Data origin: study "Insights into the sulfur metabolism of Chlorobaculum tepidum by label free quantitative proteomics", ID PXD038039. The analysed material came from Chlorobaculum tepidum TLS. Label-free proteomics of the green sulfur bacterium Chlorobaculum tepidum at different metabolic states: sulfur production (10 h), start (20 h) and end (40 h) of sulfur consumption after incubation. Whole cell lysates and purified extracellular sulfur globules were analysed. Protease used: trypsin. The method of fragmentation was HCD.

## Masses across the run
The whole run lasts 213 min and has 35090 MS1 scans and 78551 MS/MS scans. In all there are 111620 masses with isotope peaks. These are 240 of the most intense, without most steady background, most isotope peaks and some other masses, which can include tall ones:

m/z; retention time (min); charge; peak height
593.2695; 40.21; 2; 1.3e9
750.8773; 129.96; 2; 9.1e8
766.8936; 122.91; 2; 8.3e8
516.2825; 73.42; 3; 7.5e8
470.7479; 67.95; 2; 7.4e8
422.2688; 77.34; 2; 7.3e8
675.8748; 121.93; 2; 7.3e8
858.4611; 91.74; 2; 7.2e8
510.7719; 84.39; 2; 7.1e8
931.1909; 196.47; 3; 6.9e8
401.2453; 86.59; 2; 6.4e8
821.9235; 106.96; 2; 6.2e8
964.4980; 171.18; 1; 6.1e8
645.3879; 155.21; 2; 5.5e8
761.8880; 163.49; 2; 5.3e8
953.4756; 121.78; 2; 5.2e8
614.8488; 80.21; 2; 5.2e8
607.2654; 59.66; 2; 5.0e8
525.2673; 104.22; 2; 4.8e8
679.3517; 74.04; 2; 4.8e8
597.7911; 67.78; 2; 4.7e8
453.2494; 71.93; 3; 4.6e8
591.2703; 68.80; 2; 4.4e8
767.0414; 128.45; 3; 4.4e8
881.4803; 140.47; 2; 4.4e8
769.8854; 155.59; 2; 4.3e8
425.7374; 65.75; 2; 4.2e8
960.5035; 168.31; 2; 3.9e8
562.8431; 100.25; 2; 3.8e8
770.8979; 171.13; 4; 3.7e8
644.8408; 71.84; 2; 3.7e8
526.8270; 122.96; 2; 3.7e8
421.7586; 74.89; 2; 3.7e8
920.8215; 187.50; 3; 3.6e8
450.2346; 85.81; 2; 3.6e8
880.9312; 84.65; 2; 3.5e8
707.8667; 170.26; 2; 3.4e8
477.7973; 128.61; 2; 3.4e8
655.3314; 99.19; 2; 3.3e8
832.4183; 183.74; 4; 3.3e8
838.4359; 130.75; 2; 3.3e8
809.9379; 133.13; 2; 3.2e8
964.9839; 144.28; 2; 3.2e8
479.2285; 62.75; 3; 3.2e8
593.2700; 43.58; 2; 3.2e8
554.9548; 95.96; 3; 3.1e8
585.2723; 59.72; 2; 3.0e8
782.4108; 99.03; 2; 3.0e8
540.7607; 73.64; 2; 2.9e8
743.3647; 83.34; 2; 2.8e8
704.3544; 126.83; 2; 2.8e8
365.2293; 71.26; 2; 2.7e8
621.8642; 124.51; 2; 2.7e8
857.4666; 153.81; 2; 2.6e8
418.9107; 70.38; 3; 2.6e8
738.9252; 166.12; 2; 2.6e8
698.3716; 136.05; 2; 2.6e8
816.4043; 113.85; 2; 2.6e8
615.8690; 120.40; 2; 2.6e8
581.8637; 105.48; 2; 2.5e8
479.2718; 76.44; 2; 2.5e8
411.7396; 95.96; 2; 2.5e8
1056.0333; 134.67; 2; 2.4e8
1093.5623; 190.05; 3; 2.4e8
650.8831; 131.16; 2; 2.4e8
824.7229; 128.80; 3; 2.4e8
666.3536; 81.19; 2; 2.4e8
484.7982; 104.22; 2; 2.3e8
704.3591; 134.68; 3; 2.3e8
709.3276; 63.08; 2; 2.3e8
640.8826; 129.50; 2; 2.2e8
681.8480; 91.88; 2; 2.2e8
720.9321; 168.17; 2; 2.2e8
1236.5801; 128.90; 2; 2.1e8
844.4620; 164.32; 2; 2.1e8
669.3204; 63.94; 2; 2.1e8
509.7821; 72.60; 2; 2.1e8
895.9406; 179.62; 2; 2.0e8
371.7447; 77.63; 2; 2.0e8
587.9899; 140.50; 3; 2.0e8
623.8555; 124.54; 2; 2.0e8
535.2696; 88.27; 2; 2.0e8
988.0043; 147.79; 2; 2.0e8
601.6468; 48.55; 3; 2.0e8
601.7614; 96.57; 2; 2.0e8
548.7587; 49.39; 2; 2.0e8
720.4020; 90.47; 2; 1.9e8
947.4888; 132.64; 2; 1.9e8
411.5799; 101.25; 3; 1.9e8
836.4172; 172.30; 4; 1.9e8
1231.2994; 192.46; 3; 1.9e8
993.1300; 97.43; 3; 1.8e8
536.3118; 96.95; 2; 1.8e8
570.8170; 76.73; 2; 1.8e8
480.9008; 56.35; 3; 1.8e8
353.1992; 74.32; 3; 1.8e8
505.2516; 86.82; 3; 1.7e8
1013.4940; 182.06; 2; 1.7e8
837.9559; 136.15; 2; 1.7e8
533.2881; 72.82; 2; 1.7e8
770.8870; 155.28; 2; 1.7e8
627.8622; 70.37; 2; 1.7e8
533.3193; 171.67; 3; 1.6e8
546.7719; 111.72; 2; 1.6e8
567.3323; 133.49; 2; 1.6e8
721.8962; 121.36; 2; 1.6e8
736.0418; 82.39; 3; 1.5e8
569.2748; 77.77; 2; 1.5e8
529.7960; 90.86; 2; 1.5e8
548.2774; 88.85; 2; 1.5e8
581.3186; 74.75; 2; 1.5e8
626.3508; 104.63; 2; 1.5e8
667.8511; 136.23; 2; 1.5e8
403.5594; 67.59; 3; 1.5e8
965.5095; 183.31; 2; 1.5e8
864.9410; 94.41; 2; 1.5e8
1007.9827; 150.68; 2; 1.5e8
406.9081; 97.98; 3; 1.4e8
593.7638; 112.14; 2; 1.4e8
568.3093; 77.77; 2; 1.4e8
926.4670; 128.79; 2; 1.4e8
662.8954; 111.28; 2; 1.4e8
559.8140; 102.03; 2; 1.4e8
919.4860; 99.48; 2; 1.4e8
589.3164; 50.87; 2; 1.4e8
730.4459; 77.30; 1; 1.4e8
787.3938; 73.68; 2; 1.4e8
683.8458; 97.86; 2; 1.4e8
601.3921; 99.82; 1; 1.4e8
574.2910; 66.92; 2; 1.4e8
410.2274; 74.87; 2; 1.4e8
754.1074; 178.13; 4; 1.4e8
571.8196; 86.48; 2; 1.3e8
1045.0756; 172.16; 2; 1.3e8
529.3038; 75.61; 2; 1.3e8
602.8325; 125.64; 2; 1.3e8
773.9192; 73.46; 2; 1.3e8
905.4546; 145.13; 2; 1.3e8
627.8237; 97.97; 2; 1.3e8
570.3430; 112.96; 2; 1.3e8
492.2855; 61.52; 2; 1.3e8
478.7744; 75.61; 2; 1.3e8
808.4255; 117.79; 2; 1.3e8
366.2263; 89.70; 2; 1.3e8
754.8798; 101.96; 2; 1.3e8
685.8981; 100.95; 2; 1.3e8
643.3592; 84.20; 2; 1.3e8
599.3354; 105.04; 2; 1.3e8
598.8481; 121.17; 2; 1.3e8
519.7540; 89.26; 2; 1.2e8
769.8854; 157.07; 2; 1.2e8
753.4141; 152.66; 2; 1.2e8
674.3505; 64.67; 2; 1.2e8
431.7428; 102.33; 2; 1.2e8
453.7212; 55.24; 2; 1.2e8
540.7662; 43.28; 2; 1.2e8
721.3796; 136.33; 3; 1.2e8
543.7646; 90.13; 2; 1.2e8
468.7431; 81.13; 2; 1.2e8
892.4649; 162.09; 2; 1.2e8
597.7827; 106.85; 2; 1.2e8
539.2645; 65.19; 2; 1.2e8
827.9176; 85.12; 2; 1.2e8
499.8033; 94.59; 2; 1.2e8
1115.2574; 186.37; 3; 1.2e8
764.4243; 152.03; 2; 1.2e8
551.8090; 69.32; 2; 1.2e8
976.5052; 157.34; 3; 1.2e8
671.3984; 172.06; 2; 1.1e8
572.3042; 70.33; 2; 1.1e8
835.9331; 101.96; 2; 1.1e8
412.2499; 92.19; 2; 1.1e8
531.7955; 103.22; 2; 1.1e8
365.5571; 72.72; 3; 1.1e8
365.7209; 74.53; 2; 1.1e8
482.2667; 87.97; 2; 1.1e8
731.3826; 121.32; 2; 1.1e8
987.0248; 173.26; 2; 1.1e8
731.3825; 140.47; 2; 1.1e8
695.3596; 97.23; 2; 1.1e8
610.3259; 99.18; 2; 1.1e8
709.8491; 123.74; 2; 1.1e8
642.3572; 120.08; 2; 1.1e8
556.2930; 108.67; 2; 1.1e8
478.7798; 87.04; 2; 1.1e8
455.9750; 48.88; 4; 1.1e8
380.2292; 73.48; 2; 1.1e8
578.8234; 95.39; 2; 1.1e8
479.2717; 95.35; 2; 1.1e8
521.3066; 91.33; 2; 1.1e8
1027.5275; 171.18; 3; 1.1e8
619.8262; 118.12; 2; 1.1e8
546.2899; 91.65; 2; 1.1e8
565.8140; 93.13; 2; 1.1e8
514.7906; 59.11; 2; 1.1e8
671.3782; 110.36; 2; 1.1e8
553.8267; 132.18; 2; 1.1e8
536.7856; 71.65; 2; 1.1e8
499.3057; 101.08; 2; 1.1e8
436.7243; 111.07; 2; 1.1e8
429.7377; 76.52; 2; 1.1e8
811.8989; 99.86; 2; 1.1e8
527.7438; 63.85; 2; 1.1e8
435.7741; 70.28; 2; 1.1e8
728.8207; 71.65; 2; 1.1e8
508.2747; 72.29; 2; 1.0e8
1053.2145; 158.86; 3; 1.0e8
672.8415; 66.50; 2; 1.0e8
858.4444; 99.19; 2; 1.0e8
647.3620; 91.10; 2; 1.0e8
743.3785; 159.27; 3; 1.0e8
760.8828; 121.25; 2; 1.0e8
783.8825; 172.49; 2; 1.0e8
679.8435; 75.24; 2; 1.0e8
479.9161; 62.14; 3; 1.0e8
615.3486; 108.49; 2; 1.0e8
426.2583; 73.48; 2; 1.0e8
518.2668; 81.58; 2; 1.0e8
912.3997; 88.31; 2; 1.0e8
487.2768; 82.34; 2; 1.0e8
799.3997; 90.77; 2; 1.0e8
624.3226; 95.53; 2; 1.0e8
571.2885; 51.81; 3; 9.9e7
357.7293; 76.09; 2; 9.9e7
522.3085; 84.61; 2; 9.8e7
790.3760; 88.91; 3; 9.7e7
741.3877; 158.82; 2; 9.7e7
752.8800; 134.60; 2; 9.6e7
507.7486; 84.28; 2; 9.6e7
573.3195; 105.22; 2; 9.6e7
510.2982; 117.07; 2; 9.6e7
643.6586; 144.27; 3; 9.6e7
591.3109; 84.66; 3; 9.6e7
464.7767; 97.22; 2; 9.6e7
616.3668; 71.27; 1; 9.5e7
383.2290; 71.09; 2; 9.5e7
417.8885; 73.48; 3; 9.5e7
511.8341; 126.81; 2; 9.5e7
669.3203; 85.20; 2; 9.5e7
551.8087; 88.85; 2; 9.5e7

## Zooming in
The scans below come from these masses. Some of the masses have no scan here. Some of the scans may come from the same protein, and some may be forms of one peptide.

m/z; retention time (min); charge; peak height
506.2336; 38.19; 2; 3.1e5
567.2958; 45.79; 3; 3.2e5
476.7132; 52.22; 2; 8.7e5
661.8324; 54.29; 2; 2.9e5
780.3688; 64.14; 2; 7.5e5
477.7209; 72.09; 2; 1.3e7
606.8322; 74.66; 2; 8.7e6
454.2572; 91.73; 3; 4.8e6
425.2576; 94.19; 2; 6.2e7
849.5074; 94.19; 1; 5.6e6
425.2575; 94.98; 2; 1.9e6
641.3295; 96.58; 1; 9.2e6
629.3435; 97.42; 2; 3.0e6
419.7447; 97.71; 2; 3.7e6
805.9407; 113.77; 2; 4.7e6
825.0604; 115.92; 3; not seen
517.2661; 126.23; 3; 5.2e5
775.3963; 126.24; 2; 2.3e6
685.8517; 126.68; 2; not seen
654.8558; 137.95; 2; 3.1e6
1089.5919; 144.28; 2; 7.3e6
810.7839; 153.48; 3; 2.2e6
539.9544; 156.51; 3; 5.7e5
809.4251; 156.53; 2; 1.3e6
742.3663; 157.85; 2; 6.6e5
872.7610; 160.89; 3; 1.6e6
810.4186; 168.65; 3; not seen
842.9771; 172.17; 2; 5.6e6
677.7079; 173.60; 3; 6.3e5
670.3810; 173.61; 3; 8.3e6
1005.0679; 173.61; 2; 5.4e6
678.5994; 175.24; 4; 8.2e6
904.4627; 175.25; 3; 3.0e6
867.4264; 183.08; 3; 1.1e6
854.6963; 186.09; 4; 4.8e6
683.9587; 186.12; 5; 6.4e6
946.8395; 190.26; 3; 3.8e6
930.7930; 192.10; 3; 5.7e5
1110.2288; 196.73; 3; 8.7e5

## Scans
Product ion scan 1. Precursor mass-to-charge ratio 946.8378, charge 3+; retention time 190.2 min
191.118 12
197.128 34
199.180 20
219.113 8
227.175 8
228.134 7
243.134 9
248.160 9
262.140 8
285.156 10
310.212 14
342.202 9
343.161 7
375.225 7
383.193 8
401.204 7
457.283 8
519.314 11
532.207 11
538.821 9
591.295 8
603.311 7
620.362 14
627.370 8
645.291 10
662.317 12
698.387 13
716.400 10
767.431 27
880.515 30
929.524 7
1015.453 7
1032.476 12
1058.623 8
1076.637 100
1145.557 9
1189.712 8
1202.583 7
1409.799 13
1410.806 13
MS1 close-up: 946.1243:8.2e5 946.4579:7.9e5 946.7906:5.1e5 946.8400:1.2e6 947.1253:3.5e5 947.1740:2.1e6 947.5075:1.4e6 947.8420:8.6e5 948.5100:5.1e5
Peptide call: AFTDNLQNQLGNIGYIPVIFTSALTK [0.99]
Ion assignments: 191.118 a2, 197.128 internal PV, 219.113 b2, 228.134 internal NL, 248.160 y2, 285.156 internal LGN, 310.212 internal IPV, 343.161 internal DNL, 457.283 internal PVIF, 519.314 y5, 532.207 b5-NH3, 538.821 y10²⁺, 620.362 y6, 645.291 b6-NH3, 662.317 b6, 767.431 y7, 880.515 y8, 1015.453 b9-NH3, 1032.476 b9, 1058.623 y10-H2O, 1076.637 y10, 1145.557 b10, 1189.712 y11, 1202.583 b11, 1409.799 y13, 1410.806 y13 isotope
Likely also present: LIDLTAILEETIEEM[+15.9949]EEQESELDK (3+, m/z 946.12): 227.175 b2, 262.140 y2, 342.202 b3, 375.225 y3, 591.295 y5, 627.370 b6

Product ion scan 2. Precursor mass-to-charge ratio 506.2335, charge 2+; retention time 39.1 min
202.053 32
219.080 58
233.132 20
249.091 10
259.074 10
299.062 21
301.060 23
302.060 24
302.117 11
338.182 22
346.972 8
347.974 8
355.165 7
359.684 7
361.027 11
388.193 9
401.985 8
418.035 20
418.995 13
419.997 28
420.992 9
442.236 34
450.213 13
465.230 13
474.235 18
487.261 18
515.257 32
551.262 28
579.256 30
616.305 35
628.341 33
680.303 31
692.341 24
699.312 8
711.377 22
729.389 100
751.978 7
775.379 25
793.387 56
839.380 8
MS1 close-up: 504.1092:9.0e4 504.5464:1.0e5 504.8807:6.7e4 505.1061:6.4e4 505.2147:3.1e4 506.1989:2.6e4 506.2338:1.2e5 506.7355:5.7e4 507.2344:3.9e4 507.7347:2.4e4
Peptide call: AM[+15.9949]LEQTM[+15.9949]R [0.90]
Ion assignments: 219.080 b2, 388.193 y6-H2O²⁺, 474.235 parent-CH4SO²⁺, 487.261 y4-CH4SO, 551.262 y4, 616.305 y5-CH4SO, 680.303 y5, 729.389 y6-CH4SO, 775.379 y6-H2O, 793.387 y6

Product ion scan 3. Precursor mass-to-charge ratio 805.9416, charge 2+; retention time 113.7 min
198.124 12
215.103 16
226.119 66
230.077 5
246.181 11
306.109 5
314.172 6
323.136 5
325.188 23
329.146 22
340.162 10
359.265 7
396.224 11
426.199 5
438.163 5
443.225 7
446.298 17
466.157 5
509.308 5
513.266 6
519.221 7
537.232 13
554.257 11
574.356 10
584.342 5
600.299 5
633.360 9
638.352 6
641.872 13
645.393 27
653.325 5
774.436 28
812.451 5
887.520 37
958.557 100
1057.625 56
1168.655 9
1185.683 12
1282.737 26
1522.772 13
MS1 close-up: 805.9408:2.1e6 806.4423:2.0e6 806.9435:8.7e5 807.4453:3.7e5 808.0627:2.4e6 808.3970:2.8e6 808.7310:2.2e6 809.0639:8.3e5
Peptide call: VDNPQVALEAQSLVK [0.99]
Ion assignments: 198.124 internal PQ-CO, 215.103 b2, 226.119 internal PQ, 230.077 internal DN, 246.181 y2, 314.172 internal ALE, 325.188 internal PQV, 329.146 b3, 340.162 internal NPQ, 359.265 y3, 396.224 internal PQVA, 426.199 b4, 446.298 y4, 509.308 internal PQVAL, 537.232 b5-NH3, 554.257 b5, 574.356 y5, 584.342 y11-H2O²⁺, 633.360 y12-NH3²⁺, 638.352 internal PQVALE, 641.872 y12²⁺, 645.393 y6, 653.325 b6, 774.436 y7, 887.520 y8, 958.557 y9, 1057.625 y10, 1168.655 y11-NH3, 1185.683 y11, 1282.737 y12

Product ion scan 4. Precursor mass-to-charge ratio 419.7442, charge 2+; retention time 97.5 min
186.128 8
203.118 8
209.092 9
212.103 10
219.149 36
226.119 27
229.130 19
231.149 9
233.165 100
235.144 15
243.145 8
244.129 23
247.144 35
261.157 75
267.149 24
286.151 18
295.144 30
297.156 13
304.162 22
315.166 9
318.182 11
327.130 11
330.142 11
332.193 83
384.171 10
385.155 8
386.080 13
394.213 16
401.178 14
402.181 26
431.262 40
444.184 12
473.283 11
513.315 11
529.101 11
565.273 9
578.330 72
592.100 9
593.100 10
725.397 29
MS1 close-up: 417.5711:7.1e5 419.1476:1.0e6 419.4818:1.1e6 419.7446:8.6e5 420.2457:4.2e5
Peptide call: IFFVANK [0.99]
Ion assignments: 219.149 internal FV-CO, 233.165 a2, 243.145 b2-H2O, 244.129 y2-NH3, 247.144 internal FV, 261.157 b2, 267.149 internal FF-CO, 295.144 internal FF, 315.166 y3-NH3, 318.182 internal FVA, 332.193 y3, 394.213 internal FFV, 431.262 y4, 578.330 b5, 725.397 y6

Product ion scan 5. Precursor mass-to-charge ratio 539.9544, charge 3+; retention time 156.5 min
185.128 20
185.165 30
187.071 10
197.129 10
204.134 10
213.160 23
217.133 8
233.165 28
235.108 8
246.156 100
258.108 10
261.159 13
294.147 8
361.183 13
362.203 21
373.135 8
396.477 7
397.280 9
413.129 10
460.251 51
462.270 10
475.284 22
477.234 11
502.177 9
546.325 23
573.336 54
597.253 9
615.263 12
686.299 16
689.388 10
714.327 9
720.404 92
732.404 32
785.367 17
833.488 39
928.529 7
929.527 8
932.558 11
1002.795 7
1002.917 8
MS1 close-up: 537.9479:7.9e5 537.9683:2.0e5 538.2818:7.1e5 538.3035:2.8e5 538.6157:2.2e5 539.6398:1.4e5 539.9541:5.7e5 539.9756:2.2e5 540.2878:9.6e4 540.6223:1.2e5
Peptide call: AIEDADAVIFIVDAR [0.99]
Ion assignments: 185.128 b2, 187.071 internal DA, 233.165 internal IF-CO, 246.156 y2, 258.108 internal ADA, 261.159 internal IF, 361.183 y3, 373.135 internal DADA, 460.251 y4, 573.336 y5, 597.253 b6-H2O, 615.263 b6, 686.299 b7, 720.404 y6, 785.367 b8, 833.488 y7, 932.558 y8
Likely also present: LVIAYEPVWAIGTGK (3+, m/z 539.64): 204.134 y2, 213.160 b2, 362.203 y4, 397.280 b4, 475.284 y5, 546.325 y6, 689.388 b6, 732.404 y7, 928.529 y9

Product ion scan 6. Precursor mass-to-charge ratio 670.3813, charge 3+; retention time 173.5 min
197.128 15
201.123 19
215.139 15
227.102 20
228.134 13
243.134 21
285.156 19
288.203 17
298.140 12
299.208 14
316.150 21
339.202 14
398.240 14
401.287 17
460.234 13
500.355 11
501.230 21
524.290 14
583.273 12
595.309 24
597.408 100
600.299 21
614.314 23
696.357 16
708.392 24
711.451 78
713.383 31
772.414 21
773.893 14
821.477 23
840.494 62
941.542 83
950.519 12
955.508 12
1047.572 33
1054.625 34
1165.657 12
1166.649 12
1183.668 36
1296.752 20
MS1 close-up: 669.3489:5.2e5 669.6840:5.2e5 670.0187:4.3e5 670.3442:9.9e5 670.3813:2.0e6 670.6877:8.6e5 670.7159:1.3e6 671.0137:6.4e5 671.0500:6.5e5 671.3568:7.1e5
Peptide call: ISDINAVIELTENPVIIR [0.99]
Ion assignments: 197.128 internal PV, 201.123 b2, 215.139 internal LT, 228.134 internal IN, 243.134 internal IE, 285.156 internal NAV, 288.203 y2, 298.140 b3-H2O, 299.208 y5²⁺, 316.150 b3, 398.240 internal INAV, 401.287 y3, 500.355 y4, 597.408 y5, 614.314 b6, 696.357 b7-NH3, 711.451 y6, 713.383 b7, 840.494 y7, 941.542 y8, 955.508 b9, 1054.625 y9, 1165.657 y10-H2O, 1166.649 y10-NH3, 1183.668 y10, 1296.752 y11

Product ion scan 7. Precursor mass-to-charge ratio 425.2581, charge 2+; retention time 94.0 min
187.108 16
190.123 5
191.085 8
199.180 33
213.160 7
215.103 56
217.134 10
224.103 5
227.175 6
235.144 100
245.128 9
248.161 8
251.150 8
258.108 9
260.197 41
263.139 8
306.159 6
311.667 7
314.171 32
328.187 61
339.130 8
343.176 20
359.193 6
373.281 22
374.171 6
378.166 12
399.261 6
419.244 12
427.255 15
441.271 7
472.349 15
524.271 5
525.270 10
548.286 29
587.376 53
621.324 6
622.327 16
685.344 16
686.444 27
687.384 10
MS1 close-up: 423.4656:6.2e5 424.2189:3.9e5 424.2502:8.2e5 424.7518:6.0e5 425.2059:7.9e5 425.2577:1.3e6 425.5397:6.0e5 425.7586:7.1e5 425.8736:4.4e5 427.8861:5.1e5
Peptide call: YVDVLIK [0.99]
Ion assignments: 235.144 a2, 245.128 b2-H2O, 260.197 y2, 263.139 b2, 314.171 internal VDV, 328.187 internal DVL, 373.281 y3, 378.166 b3, 427.255 internal VDVL, 441.271 internal DVLI, 472.349 y4, 587.376 y5, 686.444 y6

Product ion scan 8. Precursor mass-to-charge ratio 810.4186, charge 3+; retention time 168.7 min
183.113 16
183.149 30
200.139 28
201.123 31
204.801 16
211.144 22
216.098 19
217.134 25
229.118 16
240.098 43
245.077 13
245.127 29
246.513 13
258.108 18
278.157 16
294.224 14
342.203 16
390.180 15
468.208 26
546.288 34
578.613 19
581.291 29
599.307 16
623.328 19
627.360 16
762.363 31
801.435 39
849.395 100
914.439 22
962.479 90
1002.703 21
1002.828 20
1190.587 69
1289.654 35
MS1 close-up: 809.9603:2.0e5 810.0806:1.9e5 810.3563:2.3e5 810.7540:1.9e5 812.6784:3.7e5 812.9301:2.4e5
Peptide call: EQLDIIVNNTVEVISTDELER [0.90]
Ion assignments: 183.113 internal TV-H2O, 201.123 internal TV, 216.098 internal NT, 229.118 internal LD, 240.098 b2-H2O, 245.077 internal DE, 258.108 b2, 342.203 internal LDI, 468.208 b4-H2O, 546.288 y4, 581.291 b5-H2O, 599.307 b5, 762.363 y6, 849.395 y7, 962.479 y8, 1190.587 y10, 1289.654 y11

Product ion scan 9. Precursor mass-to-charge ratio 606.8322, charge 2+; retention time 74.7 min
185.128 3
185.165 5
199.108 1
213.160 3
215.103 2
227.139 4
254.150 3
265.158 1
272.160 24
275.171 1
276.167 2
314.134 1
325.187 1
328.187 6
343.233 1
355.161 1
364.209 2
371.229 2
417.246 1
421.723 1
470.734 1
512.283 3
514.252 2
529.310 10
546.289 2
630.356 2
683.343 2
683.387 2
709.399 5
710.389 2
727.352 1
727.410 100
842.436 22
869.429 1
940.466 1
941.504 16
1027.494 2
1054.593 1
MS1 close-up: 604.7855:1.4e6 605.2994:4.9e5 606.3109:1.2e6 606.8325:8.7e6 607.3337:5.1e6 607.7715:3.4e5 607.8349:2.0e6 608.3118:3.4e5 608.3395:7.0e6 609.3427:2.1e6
Peptide call: SAIVDPTPGVTR [0.99]
Ion assignments: 185.128 internal AI, 185.165 internal IV-CO, 199.108 internal PT, 213.160 internal IV, 215.103 internal VD, 254.150 b3-H2O, 272.160 b3, 276.167 y2, 314.134 internal DPT, 328.187 internal IVD, 343.233 a4, 364.209 y7²⁺, 371.229 b4, 421.723 y8²⁺, 512.283 y5-NH3, 529.310 y5, 630.356 y6, 709.399 y7-H2O, 710.389 y7-NH3, 727.410 y7, 842.436 y8, 941.504 y9, 1054.593 y10

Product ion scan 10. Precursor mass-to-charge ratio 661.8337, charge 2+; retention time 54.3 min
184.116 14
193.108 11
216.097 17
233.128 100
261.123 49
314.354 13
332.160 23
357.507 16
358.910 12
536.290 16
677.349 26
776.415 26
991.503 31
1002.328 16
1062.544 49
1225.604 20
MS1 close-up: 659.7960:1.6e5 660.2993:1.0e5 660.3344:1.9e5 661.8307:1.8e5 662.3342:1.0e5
Peptide call: PYASQVTSEAAAK [0.90]
Ion assignments: 216.097 internal SQ, 233.128 a2, 261.123 b2, 332.160 b3, 677.349 y7, 776.415 y8, 991.503 y10, 1062.544 y11, 1225.604 y12

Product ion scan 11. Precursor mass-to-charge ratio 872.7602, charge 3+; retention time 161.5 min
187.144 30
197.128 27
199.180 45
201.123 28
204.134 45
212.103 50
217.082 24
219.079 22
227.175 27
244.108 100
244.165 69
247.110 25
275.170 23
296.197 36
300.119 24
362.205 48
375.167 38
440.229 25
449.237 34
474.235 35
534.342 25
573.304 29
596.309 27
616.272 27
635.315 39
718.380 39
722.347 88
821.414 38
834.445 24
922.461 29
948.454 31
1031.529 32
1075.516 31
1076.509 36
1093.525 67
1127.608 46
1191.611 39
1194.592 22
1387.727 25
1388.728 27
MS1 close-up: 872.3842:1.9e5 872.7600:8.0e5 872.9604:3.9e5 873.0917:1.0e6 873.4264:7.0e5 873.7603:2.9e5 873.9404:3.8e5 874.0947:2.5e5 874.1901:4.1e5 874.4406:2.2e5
Peptide call: ASFNNVM[+15.9949]VTITDTLGNTVSWSSAGK [0.90]
Ion assignments: 204.134 y2, 275.170 y3, 362.205 y4, 449.237 y5, 474.235 internal TVSW, 616.272 b6-NH3, 635.315 y6, 722.347 y7, 821.414 y8, 922.461 y9, 1075.516 b10-H2O, 1076.509 b10-NH3, 1093.525 b10, 1194.592 b11

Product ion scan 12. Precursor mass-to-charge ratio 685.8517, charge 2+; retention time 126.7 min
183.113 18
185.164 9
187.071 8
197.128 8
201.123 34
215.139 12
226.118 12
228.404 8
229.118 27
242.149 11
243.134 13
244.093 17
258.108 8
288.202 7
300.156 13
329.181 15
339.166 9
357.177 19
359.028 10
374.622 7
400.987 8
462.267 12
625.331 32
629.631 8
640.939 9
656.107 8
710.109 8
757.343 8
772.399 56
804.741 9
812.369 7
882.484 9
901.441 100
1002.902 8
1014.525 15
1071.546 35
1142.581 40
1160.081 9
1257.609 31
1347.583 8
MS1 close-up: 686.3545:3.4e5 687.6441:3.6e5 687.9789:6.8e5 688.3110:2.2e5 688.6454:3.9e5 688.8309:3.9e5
Peptide call: IDAGIEFYSSLR [0.99]
Ion assignments: 187.071 internal DA, 201.123 a2, 215.139 internal IE-CO, 229.118 b2, 242.149 internal AGI, 243.134 internal IE, 244.093 internal DAG, 288.202 y2, 300.156 b3, 329.181 a4, 339.166 b4-H2O, 357.177 b4, 462.267 y4, 625.331 y5, 772.399 y6, 901.441 y7, 1014.525 y8, 1071.546 y9, 1142.581 y10, 1257.609 y11

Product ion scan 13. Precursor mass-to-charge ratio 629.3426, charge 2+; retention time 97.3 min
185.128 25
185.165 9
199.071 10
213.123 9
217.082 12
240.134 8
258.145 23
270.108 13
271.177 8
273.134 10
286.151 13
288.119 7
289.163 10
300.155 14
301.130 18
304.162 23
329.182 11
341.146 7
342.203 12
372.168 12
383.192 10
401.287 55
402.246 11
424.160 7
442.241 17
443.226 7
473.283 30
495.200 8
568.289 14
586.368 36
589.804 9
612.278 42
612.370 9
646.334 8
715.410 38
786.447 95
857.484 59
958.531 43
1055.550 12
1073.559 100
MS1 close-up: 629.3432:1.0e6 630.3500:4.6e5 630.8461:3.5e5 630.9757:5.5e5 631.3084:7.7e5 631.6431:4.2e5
Peptide call: AIDTAAEIALNR [0.99]
Ion assignments: 185.128 b2, 199.071 internal DT-H2O, 217.082 internal DT, 270.108 internal DTA-H2O, 288.119 internal DTA, 289.163 y2, 300.155 b3, 383.192 b4-H2O, 402.246 y3, 473.283 y4, 586.368 y5, 715.410 y6, 786.447 y7, 857.484 y8, 958.531 y9, 1055.550 y10-H2O, 1073.559 y10

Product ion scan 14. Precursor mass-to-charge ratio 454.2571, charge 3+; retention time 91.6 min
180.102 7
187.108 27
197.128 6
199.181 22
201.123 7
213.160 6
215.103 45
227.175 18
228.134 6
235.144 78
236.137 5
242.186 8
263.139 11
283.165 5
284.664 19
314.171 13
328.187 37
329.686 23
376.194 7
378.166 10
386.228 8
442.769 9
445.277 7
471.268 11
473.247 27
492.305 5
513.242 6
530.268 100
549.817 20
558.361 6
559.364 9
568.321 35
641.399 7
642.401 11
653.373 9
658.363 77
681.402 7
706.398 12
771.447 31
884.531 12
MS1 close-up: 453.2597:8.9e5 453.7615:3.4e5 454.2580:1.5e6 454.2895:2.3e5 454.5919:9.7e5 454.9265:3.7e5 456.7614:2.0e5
Against scan 7, the neutral mass is about 511.25 Da heavier. Recurring here: that scan's b2 and b3. Moved by the same mass: that scan's y2 to 771.447 (y8 here), y3 to 884.531 (y9 here).
Peptide call: YVDVLIKGPGSGR [0.99]
Ion assignments: 187.108 internal VD-CO, 199.181 internal LI-CO, 213.160 internal VL, 215.103 internal VD, 227.175 internal LI, 235.144 a2, 242.186 internal IK, 263.139 b2, 314.171 internal VDV, 328.187 internal DVL, 329.686 y7²⁺, 376.194 y4, 378.166 b3, 386.228 y8²⁺, 442.769 y9²⁺, 473.247 y5, 492.305 y10²⁺, 513.242 y6-NH3, 530.268 y6, 549.817 y11²⁺, 658.363 y7, 771.447 y8, 884.531 y9

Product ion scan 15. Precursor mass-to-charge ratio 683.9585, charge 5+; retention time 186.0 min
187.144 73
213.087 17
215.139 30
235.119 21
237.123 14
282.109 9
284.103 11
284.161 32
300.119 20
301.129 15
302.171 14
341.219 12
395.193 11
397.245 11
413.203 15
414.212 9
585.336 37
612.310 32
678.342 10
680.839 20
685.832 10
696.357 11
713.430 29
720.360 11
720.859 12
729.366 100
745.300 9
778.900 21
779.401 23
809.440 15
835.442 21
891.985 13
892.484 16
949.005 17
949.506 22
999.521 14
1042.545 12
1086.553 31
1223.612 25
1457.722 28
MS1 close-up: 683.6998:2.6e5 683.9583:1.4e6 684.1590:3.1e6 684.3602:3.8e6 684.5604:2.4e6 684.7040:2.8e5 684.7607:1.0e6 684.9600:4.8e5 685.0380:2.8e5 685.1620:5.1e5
Peptide call: TLSIPDSLIETYWNLLVPHHSGNDKPIAER [0.90]
Ion assignments: 187.144 a2, 213.087 internal PD, 215.139 b2, 235.119 internal PH, 282.109 internal PDS-H2O, 284.161 b3-H2O, 300.119 internal PDS, 301.129 internal WN, 302.171 b3, 341.219 internal NLL, 397.245 b4-H2O, 413.203 internal SIPD, 414.212 internal WNL, 585.336 y5, 612.310 y11²⁺, 680.839 y12²⁺, 696.357 b7-H2O, 713.430 y6, 720.360 y13-H2O²⁺, 720.859 y13-NH3²⁺, 729.366 y13²⁺, 778.900 y14²⁺, 779.401 y14²⁺ isotope, 809.440 b8-H2O, 835.442 y15²⁺, 891.985 y16²⁺, 892.484 y16²⁺ isotope, 949.005 y17²⁺, 949.506 y17²⁺ isotope, 999.521 y9, 1086.553 y10, 1223.612 y11, 1457.722 y13

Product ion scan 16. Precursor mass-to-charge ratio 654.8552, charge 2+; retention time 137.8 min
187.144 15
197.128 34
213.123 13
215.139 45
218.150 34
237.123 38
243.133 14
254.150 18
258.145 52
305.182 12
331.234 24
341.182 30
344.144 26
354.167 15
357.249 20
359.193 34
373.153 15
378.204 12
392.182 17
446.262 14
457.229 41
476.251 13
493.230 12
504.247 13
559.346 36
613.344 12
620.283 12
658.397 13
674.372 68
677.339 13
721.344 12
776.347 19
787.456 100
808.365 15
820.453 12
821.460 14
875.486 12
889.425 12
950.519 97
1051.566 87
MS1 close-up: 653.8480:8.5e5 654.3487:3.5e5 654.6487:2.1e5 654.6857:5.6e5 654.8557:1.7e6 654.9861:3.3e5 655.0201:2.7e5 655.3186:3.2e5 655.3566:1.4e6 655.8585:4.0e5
Peptide call: SGLTYLDLDIAK [0.99]
Ion assignments: 187.144 internal LT-CO, 197.128 internal LT-H2O, 215.139 internal LT, 218.150 y2, 258.145 b3, 331.234 y3, 341.182 b4-H2O, 344.144 internal DLD, 359.193 b4, 378.204 internal LTY, 392.182 internal YLD, 446.262 y4, 457.229 internal LDLD, 493.230 internal TYLD, 504.247 b5-H2O, 559.346 y5, 674.372 y6, 787.456 y7, 950.519 y8, 1051.566 y9

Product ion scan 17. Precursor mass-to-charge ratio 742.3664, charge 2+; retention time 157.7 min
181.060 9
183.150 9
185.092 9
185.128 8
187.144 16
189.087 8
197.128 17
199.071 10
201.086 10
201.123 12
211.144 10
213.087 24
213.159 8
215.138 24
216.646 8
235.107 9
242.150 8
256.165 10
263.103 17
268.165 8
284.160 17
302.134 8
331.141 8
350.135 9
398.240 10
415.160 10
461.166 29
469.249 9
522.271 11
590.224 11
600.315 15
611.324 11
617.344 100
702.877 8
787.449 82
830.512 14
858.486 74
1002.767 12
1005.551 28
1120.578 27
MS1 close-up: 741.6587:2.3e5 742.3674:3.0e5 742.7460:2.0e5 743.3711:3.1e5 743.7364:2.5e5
Peptide call: ESFDFAGIPITMR [0.90]
Ion assignments: 183.150 internal IP-CO, 187.144 internal IT-CO, 189.087 a2, 197.128 internal IT-H2O, 199.071 b2-H2O, 211.144 internal IP, 215.138 internal IT, 235.107 internal SF, 242.150 internal AGI, 263.103 internal FD, 268.165 internal GIP, 350.135 internal SFD, 461.166 b4-H2O, 600.315 y5-NH3, 617.344 y5, 787.449 y7, 858.486 y8, 1005.551 y9, 1120.578 y10

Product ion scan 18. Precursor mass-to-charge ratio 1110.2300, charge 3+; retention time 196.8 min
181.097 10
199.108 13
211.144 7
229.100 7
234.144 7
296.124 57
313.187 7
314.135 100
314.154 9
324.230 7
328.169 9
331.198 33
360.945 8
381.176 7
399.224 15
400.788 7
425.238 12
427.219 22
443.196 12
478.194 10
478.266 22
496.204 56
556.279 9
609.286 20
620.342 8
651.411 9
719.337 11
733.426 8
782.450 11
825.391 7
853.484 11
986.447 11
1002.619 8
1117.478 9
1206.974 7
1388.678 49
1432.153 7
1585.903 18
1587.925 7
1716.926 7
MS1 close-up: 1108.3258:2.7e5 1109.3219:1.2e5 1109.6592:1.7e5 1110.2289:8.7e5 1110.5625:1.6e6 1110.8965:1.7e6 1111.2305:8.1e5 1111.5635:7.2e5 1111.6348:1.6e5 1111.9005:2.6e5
Peptide call: [-17.0265]-QAPTDLPTVEFEEATMPVVELLMALAAFPSK [0.90]
Ion assignments: 234.144 y2, 296.124 internal PTD-H2O, 313.187 y3-H2O, 314.135 internal PTD, 328.169 internal MPV, 331.198 y3, 381.176 b4, 425.238 internal PVVE, 427.219 internal PTDL, 478.194 b5-H2O, 478.266 y4, 496.204 b5, 609.286 b6, 620.342 y6, 651.411 internal PVVELL, 733.426 y7, 1585.903 y15

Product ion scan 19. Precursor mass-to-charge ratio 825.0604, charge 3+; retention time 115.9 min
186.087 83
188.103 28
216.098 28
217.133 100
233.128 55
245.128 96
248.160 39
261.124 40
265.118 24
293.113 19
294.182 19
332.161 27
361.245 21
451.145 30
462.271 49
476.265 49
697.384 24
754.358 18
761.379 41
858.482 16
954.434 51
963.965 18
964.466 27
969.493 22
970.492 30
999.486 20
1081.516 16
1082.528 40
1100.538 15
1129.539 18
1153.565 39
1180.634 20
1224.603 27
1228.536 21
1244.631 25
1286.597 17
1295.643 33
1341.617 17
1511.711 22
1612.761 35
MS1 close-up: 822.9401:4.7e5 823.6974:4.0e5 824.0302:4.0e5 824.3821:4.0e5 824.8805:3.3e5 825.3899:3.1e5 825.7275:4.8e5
Peptide call: NTPYASQVTSEAAAKEAYDLGMR [0.99]
Ion assignments: 188.103 a2, 216.098 b2, 332.161 internal PYA, 476.265 y4, 754.358 y6, 954.434 y8, 963.965 y18²⁺, 964.466 y18²⁺ isotope, 999.486 y19²⁺, 1082.528 y9, 1129.539 y21²⁺, 1153.565 y10, 1224.603 y11, 1295.643 y12, 1511.711 y14, 1612.761 y15

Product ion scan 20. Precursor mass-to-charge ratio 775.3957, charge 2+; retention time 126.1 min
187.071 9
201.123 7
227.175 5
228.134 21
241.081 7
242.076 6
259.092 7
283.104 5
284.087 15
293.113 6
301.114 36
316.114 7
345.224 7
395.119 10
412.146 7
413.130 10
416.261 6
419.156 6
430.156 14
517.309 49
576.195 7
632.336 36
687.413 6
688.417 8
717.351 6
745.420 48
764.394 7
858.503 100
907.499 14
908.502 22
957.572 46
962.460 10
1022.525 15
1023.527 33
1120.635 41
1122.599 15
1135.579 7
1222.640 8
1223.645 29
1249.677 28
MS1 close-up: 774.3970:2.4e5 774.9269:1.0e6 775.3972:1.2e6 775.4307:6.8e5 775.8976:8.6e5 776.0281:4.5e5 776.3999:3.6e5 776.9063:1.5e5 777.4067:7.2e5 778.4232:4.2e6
Peptide call: NGEEYVLIDTAGLR [0.99]
Ion assignments: 187.071 internal GE, 227.175 internal LI, 241.081 internal EE-H2O, 259.092 internal EE, 283.104 b3-H2O, 284.087 b3-NH3, 293.113 internal EY, 301.114 b3, 316.114 internal GEE, 345.224 y3, 412.146 b4-H2O, 413.130 b4-NH3, 416.261 y4, 430.156 b4, 517.309 y5, 576.195 b5-NH3, 632.336 y6, 745.420 y7, 858.503 y8, 957.572 y9, 1120.635 y10, 1249.677 y11
Likely also present: GGLVTVDGYGAGIITR (2+, m/z 774.92): 228.134 b3, 687.413 y7, 907.499 y9, 1022.525 y10, 1222.640 y12

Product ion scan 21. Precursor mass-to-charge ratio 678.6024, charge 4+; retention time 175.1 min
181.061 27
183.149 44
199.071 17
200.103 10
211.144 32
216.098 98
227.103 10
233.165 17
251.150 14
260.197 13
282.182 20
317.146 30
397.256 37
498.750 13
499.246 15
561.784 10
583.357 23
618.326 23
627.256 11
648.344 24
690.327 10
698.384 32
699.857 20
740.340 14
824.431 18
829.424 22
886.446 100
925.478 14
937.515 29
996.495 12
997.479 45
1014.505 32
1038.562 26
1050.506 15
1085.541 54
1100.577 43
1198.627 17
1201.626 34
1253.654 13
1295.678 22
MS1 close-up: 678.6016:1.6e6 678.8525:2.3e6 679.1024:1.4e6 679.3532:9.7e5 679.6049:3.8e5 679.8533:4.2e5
Peptide call: SQTPISIHEFLYPLAQGMDSVHLK [0.99]
Ion assignments: 183.149 internal PI-CO, 199.071 b2-NH3, 200.103 internal AQ, 211.144 internal PI, 216.098 b2, 251.150 internal IH, 260.197 y2, 282.182 internal PLA, 317.146 b3, 397.256 y3, 498.750 y9-H2O²⁺, 499.246 y9-NH3²⁺, 561.784 b10-H2O²⁺, 583.357 y5, 618.326 b11-H2O²⁺, 648.344 y12²⁺, 698.384 y6, 699.857 b12-H2O²⁺, 829.424 y7, 886.446 y8, 996.495 y9-H2O, 997.479 y9-NH3, 1014.505 y9, 1085.541 y10, 1198.627 y11, 1253.654 b11, 1295.678 y12

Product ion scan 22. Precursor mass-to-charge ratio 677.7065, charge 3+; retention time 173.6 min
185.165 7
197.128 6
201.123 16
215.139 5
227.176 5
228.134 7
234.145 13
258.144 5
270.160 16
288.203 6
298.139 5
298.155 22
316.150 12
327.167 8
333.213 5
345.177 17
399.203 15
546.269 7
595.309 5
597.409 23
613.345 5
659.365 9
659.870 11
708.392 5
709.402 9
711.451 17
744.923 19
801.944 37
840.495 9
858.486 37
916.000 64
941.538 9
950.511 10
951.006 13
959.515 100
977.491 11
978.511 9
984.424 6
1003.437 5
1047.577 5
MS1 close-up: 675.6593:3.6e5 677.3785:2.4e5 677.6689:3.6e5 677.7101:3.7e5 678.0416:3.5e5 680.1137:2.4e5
Compared with scan 6, this peptide measures about 21.98 Da heavier. Recurring here: scan 6's b2, b3, y2, y5, y6, y7 and y8. Shifted by that mass: that scan's b9 to 977.491.
Peptide call: ISDINAVIELTENPVIIR + a sodium ion in place of a proton (+21.982 Da) (site open) [0.90]
Ion assignments: 197.128 internal PV, 201.123 b2, 215.139 internal LT, 227.176 internal II, 228.134 internal IN, 288.203 y2, 298.139 b3-H2O, 316.150 b3, 597.409 y5, 659.870 y11²⁺, 709.402 y12²⁺, 711.451 y6, 744.923 y13²⁺, 801.944 y14²⁺, 840.495 y7, 858.486 y15²⁺, 916.000 y16²⁺, 941.538 y8, 950.511 y17-H2O²⁺, 951.006 y17-NH3²⁺, 959.515 y17²⁺, 977.491 b9

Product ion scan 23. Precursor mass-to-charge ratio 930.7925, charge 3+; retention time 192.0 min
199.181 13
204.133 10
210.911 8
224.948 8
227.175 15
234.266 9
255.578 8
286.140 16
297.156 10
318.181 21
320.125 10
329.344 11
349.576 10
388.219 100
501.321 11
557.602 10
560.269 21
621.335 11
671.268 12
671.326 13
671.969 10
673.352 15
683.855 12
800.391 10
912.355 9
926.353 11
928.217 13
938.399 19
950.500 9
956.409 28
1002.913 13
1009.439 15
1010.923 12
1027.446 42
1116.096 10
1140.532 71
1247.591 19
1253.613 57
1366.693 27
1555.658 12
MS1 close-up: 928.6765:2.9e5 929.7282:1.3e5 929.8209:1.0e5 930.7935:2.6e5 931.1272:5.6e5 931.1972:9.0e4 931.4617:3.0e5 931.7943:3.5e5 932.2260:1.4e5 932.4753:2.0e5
Peptide call: EFQDLGHEAILIIGDFTAM[+15.9949]IGDPSGK [0.90]
Ion assignments: 199.181 internal IL-CO, 204.133 y2, 227.175 internal IL, 286.140 internal DLG, 320.125 internal GDF, 388.219 y4, 560.269 y6, 673.352 y7, 683.855 b12²⁺, 938.399 b8-H2O, 956.409 b8, 1009.439 b9-H2O, 1027.446 b9, 1140.532 b10, 1247.591 y13-CH4SO, 1253.613 b11, 1366.693 b12

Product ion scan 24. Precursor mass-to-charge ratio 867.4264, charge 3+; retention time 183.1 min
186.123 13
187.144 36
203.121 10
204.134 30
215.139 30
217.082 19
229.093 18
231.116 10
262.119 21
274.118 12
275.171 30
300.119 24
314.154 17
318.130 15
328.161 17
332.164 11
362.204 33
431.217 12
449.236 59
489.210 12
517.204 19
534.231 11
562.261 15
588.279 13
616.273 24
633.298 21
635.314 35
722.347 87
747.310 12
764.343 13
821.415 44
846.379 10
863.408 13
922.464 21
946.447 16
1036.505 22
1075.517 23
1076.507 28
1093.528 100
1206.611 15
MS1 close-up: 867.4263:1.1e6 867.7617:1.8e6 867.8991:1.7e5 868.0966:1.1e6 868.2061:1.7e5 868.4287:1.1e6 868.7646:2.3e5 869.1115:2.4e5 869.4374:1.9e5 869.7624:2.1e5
Relative to scan 11, this peptide measures about 16.00 Da lighter. Shared peaks include scan 11's y2, y3, y4, y5, y6, y7, y8 and y9.
Peptide call: ASFNNVMVTITDTLGNTVSWSSAGK [0.99]
Ion assignments: 186.123 y2-H2O, 187.144 internal TI-CO, 203.121 internal VM-CO, 204.134 y2, 215.139 internal TI, 217.082 internal TD, 229.093 internal NN, 231.116 internal VM, 262.119 internal FN, 274.118 internal SW, 275.171 y3, 300.119 internal TDT-H2O, 314.154 internal MVT-H2O, 318.130 internal TDT, 328.161 internal NNV, 332.164 internal MVT, 362.204 y4, 449.236 y5, 517.204 b5-NH3, 534.231 b5, 616.273 b6-NH3, 633.298 b6, 635.314 y6, 722.347 y7, 747.310 b7-NH3, 764.343 b7, 821.415 y8, 846.379 b8-NH3, 863.408 b8, 922.464 y9, 946.447 b9-H2O, 1036.505 y10, 1075.517 y11-H2O, 1076.507 y11-NH3, 1093.528 y11, 1206.611 y12

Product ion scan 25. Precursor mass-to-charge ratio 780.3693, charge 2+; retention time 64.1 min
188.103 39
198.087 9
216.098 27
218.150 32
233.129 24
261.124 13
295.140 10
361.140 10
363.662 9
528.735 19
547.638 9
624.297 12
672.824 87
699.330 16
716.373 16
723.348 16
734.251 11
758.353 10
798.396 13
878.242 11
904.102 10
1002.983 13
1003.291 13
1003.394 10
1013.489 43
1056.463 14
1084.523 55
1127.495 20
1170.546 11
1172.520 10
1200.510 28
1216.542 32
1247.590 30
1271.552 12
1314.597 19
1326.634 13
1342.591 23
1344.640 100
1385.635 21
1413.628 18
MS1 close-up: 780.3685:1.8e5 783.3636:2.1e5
Relative to scan 19, the neutral mass is about 913.44 Da lighter. The peaks in common include that scan's b2. Shifted by that mass, divided by the ion's charge: scan 19's y15 to 699.330 (y7 here), y21²⁺ to 672.824 (y13²⁺ here).
Peptide call: NTPYASQVTSEAAAK + a sodium ion in place of a proton (+21.982 Da) (site open) [0.90]
Ion assignments: 188.103 a2, 198.087 b2-H2O, 216.098 b2, 218.150 y2, 233.129 internal PY-CO, 261.124 internal PY, 295.140 b3-H2O, 624.297 y12²⁺, 672.824 y13²⁺, 699.330 y7, 723.348 y14²⁺, 798.396 y8, 1013.489 y10, 1084.523 y11, 1172.520 a11, 1200.510 b11, 1247.590 y12, 1271.552 b12, 1314.597 a13, 1326.634 y13-H2O, 1342.591 b13, 1344.640 y13, 1385.635 a14, 1413.628 b14

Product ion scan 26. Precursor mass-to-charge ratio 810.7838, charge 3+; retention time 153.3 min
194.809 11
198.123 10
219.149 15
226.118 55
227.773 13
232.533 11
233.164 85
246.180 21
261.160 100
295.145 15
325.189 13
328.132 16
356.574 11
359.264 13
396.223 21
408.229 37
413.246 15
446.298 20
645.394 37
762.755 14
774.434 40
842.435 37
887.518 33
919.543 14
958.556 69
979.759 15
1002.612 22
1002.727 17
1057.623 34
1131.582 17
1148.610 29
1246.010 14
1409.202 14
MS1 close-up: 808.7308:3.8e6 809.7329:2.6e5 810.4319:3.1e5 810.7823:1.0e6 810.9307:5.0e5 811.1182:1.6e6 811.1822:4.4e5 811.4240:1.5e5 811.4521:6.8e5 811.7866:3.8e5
Against scan 3, the neutral mass is about 819.46 Da heavier. Shared peaks include scan 3's y2, y3, y4, y6, y7, y8, y9 and y10. Shifted by that mass: that scan's b3 to 1148.610 (b10 here).
Peptide call: IFFVANKVDNPQVALEAQSLVK [0.99]
Ion assignments: 198.123 internal PQ-CO, 226.118 internal PQ, 233.164 a2, 246.180 y2, 261.160 b2, 295.145 internal FF, 325.189 internal PQV, 359.264 y3, 396.223 internal PQVA, 408.229 b3, 446.298 y4, 645.394 y6, 774.434 y7, 887.518 y8, 919.543 b8, 958.556 y9, 1057.623 y10, 1131.582 b10-NH3, 1148.610 b10

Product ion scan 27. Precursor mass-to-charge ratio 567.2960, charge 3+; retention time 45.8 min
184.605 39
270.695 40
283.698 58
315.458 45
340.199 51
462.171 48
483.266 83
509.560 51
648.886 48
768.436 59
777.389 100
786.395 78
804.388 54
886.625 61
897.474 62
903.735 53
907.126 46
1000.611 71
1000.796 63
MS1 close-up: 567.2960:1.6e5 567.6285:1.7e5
Peptide call: TRPQLTAEEARENGK [0.90]
Ion assignments: 340.199 b6-H2O²⁺, 483.266 b4, 768.436 b7, 777.389 b14²⁺, 897.474 b8

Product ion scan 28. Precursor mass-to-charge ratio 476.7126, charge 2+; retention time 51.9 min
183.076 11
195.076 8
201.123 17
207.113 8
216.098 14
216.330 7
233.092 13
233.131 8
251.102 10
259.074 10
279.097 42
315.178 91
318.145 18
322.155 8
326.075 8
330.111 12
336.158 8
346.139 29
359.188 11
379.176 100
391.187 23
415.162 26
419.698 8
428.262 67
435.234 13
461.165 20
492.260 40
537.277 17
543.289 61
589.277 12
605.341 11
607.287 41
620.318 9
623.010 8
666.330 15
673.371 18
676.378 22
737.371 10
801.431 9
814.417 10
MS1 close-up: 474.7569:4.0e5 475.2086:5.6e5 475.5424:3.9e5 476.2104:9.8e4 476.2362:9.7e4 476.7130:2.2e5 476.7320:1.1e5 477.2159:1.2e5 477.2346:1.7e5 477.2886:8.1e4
Peptide call: [-18.0106]-EAYDLGM[+15.9949]R [0.75]
Ion assignments: 183.076 b2, 315.178 y3-CH4SO, 318.145 a3, 322.155 y2, 346.139 b3, 379.176 y3, 428.262 y4-CH4SO, 461.165 b4, 492.260 y4, 543.289 y5-CH4SO, 589.277 y5-H2O, 607.287 y5

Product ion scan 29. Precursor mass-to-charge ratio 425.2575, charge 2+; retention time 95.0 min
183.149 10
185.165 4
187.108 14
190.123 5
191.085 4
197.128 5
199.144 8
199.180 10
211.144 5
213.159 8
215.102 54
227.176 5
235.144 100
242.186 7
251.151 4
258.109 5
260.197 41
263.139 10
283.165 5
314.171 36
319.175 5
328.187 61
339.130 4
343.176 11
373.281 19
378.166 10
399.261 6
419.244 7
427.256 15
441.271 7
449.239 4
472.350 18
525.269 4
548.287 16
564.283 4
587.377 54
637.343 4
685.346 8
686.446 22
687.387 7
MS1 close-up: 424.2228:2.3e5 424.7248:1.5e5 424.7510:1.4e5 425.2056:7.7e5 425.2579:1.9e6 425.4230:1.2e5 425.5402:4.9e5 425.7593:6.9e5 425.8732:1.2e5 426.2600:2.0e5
Same precursor as scan 7. Shared peaks include scan 7's b2, b3, y2, y3, y4, y5 and y6.
Peptide call: YVDVLIK [0.99]
Ion assignments: 185.165 internal VL-CO, 187.108 internal VD-CO, 199.180 internal LI-CO, 213.159 internal VL, 215.102 internal VD, 227.176 internal LI, 235.144 a2, 242.186 y2-H2O, 260.197 y2, 263.139 b2, 314.171 internal VDV, 328.187 internal DVL, 373.281 y3, 378.166 b3, 427.256 internal VDVL, 441.271 internal DVLI, 472.350 y4, 587.377 y5, 686.446 y6

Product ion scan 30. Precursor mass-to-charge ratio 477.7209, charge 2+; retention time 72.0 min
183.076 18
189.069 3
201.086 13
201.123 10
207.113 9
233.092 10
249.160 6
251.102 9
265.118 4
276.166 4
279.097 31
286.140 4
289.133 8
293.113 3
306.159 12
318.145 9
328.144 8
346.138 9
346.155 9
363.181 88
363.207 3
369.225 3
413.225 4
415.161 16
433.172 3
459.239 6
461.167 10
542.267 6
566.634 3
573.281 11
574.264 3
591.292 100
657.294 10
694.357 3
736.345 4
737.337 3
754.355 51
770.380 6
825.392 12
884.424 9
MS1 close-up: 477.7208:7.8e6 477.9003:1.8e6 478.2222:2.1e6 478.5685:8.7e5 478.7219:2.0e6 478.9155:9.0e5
Peptide call: EAYDLGMR [0.99]
Ion assignments: 183.076 b2-H2O, 189.069 internal GM, 201.086 b2, 251.102 internal YD-CO, 279.097 internal YD, 286.140 internal DLG, 289.133 y2-NH3, 306.159 y2, 346.138 b3-H2O, 346.155 y3-NH3, 363.181 y3, 459.239 y4-NH3, 461.167 b4-H2O, 573.281 y5-H2O, 574.264 y5-NH3, 591.292 y5, 736.345 y6-H2O, 754.355 y6, 825.392 y7
Likely also present: AALYENLDEHTR (3+, m/z 477.90): 276.166 y2, 413.225 y3, 542.267 y4, 657.294 y5, 770.380 y6, 884.424 y7

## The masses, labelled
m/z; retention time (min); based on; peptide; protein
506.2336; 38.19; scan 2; AM[+15.9949]LEQTM[+15.9949]R; der
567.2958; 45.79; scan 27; TRPQLTAEEARENGK; tyrS
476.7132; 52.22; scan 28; [-18.0106]-EAYDLGM[+15.9949]R (uncertain); rpsK, if the peptide is right
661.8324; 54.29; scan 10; PYASQVTSEAAAK; rpsK
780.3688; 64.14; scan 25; NTPYASQVTSEAAAK plus a sodium ion in place of a proton (+21.982 Da), site not determined; rpsK
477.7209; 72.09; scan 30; EAYDLGMR; rpsK
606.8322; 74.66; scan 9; SAIVDPTPGVTR; der
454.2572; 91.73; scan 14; YVDVLIKGPGSGR; rpsK
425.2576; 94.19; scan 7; YVDVLIK; rpsK
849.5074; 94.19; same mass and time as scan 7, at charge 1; YVDVLIK; rpsK
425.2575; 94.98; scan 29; YVDVLIK; rpsK
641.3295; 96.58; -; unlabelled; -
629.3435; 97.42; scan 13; AIDTAAEIALNR; der
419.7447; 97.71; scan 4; IFFVANK; der
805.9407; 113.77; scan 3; VDNPQVALEAQSLVK; der
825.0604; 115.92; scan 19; NTPYASQVTSEAAAKEAYDLGMR; rpsK
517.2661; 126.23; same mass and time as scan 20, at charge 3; NGEEYVLIDTAGLR; der
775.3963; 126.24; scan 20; NGEEYVLIDTAGLR; der
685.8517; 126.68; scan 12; IDAGIEFYSSLR; der
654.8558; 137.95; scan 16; SGLTYLDLDIAK; der
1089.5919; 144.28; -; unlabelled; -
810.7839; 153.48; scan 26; IFFVANKVDNPQVALEAQSLVK; der
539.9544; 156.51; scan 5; AIEDADAVIFIVDAR; der
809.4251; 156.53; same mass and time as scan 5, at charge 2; AIEDADAVIFIVDAR; der
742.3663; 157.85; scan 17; ESFDFAGIPITMR; der
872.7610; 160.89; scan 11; ASFNNVM[+15.9949]VTITDTLGNTVSWSSAGK; rpsK
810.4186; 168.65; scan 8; EQLDIIVNNTVEVISTDELER; tyrS
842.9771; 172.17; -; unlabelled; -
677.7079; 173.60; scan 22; ISDINAVIELTENPVIIR and a sodium ion in place of a proton (+21.982 Da), position not fixed by the fragments; tyrS
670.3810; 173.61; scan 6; ISDINAVIELTENPVIIR; tyrS
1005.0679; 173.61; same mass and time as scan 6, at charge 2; ISDINAVIELTENPVIIR; tyrS
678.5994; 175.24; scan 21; SQTPISIHEFLYPLAQGMDSVHLK; tyrS
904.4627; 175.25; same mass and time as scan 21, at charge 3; SQTPISIHEFLYPLAQGMDSVHLK; tyrS
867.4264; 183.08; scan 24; ASFNNVMVTITDTLGNTVSWSSAGK; rpsK
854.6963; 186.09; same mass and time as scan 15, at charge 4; TLSIPDSLIETYWNLLVPHHSGNDKPIAER; tyrS
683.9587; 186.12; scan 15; TLSIPDSLIETYWNLLVPHHSGNDKPIAER; tyrS
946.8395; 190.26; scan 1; AFTDNLQNQLGNIGYIPVIFTSALTK; der
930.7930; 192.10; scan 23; EFQDLGHEAILIIGDFTAM[+15.9949]IGDPSGK; tyrS
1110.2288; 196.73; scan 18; [-17.0265]-QAPTDLPTVEFEEATMPVVELLMALAAFPSK; tyrS

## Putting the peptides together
- Scans 1, 2, 3, 4, 5, 9, 12, 13, 16, 17, 20 and 26: 12 peptides of GTPase Der (der, Q8KBK3). These scans cover residues 27-38, 70-104, 115-136, 223-236, 241-252, 310-335, 341-352 and 421-433 of its 437 residues.
- Scans 6, 8, 15, 18, 21, 22, 23 and 27: 7 peptides of Tyrosine--tRNA ligase (tyrS, Q8KEW9). These scans cover residues 8-28, 66-91, 94-108, 164-187, 254-283, 324-354 and 373-390 of its 406 residues.
- Scans 7, 10, 11, 14, 19, 24, 25, 29 and 30: 7 peptides of Small ribosomal subunit protein uS11 (rpsK, Q8KAJ6). These scans cover residues 23-47 and 56-91 of its 127 residues. Scan 28 may belong here too.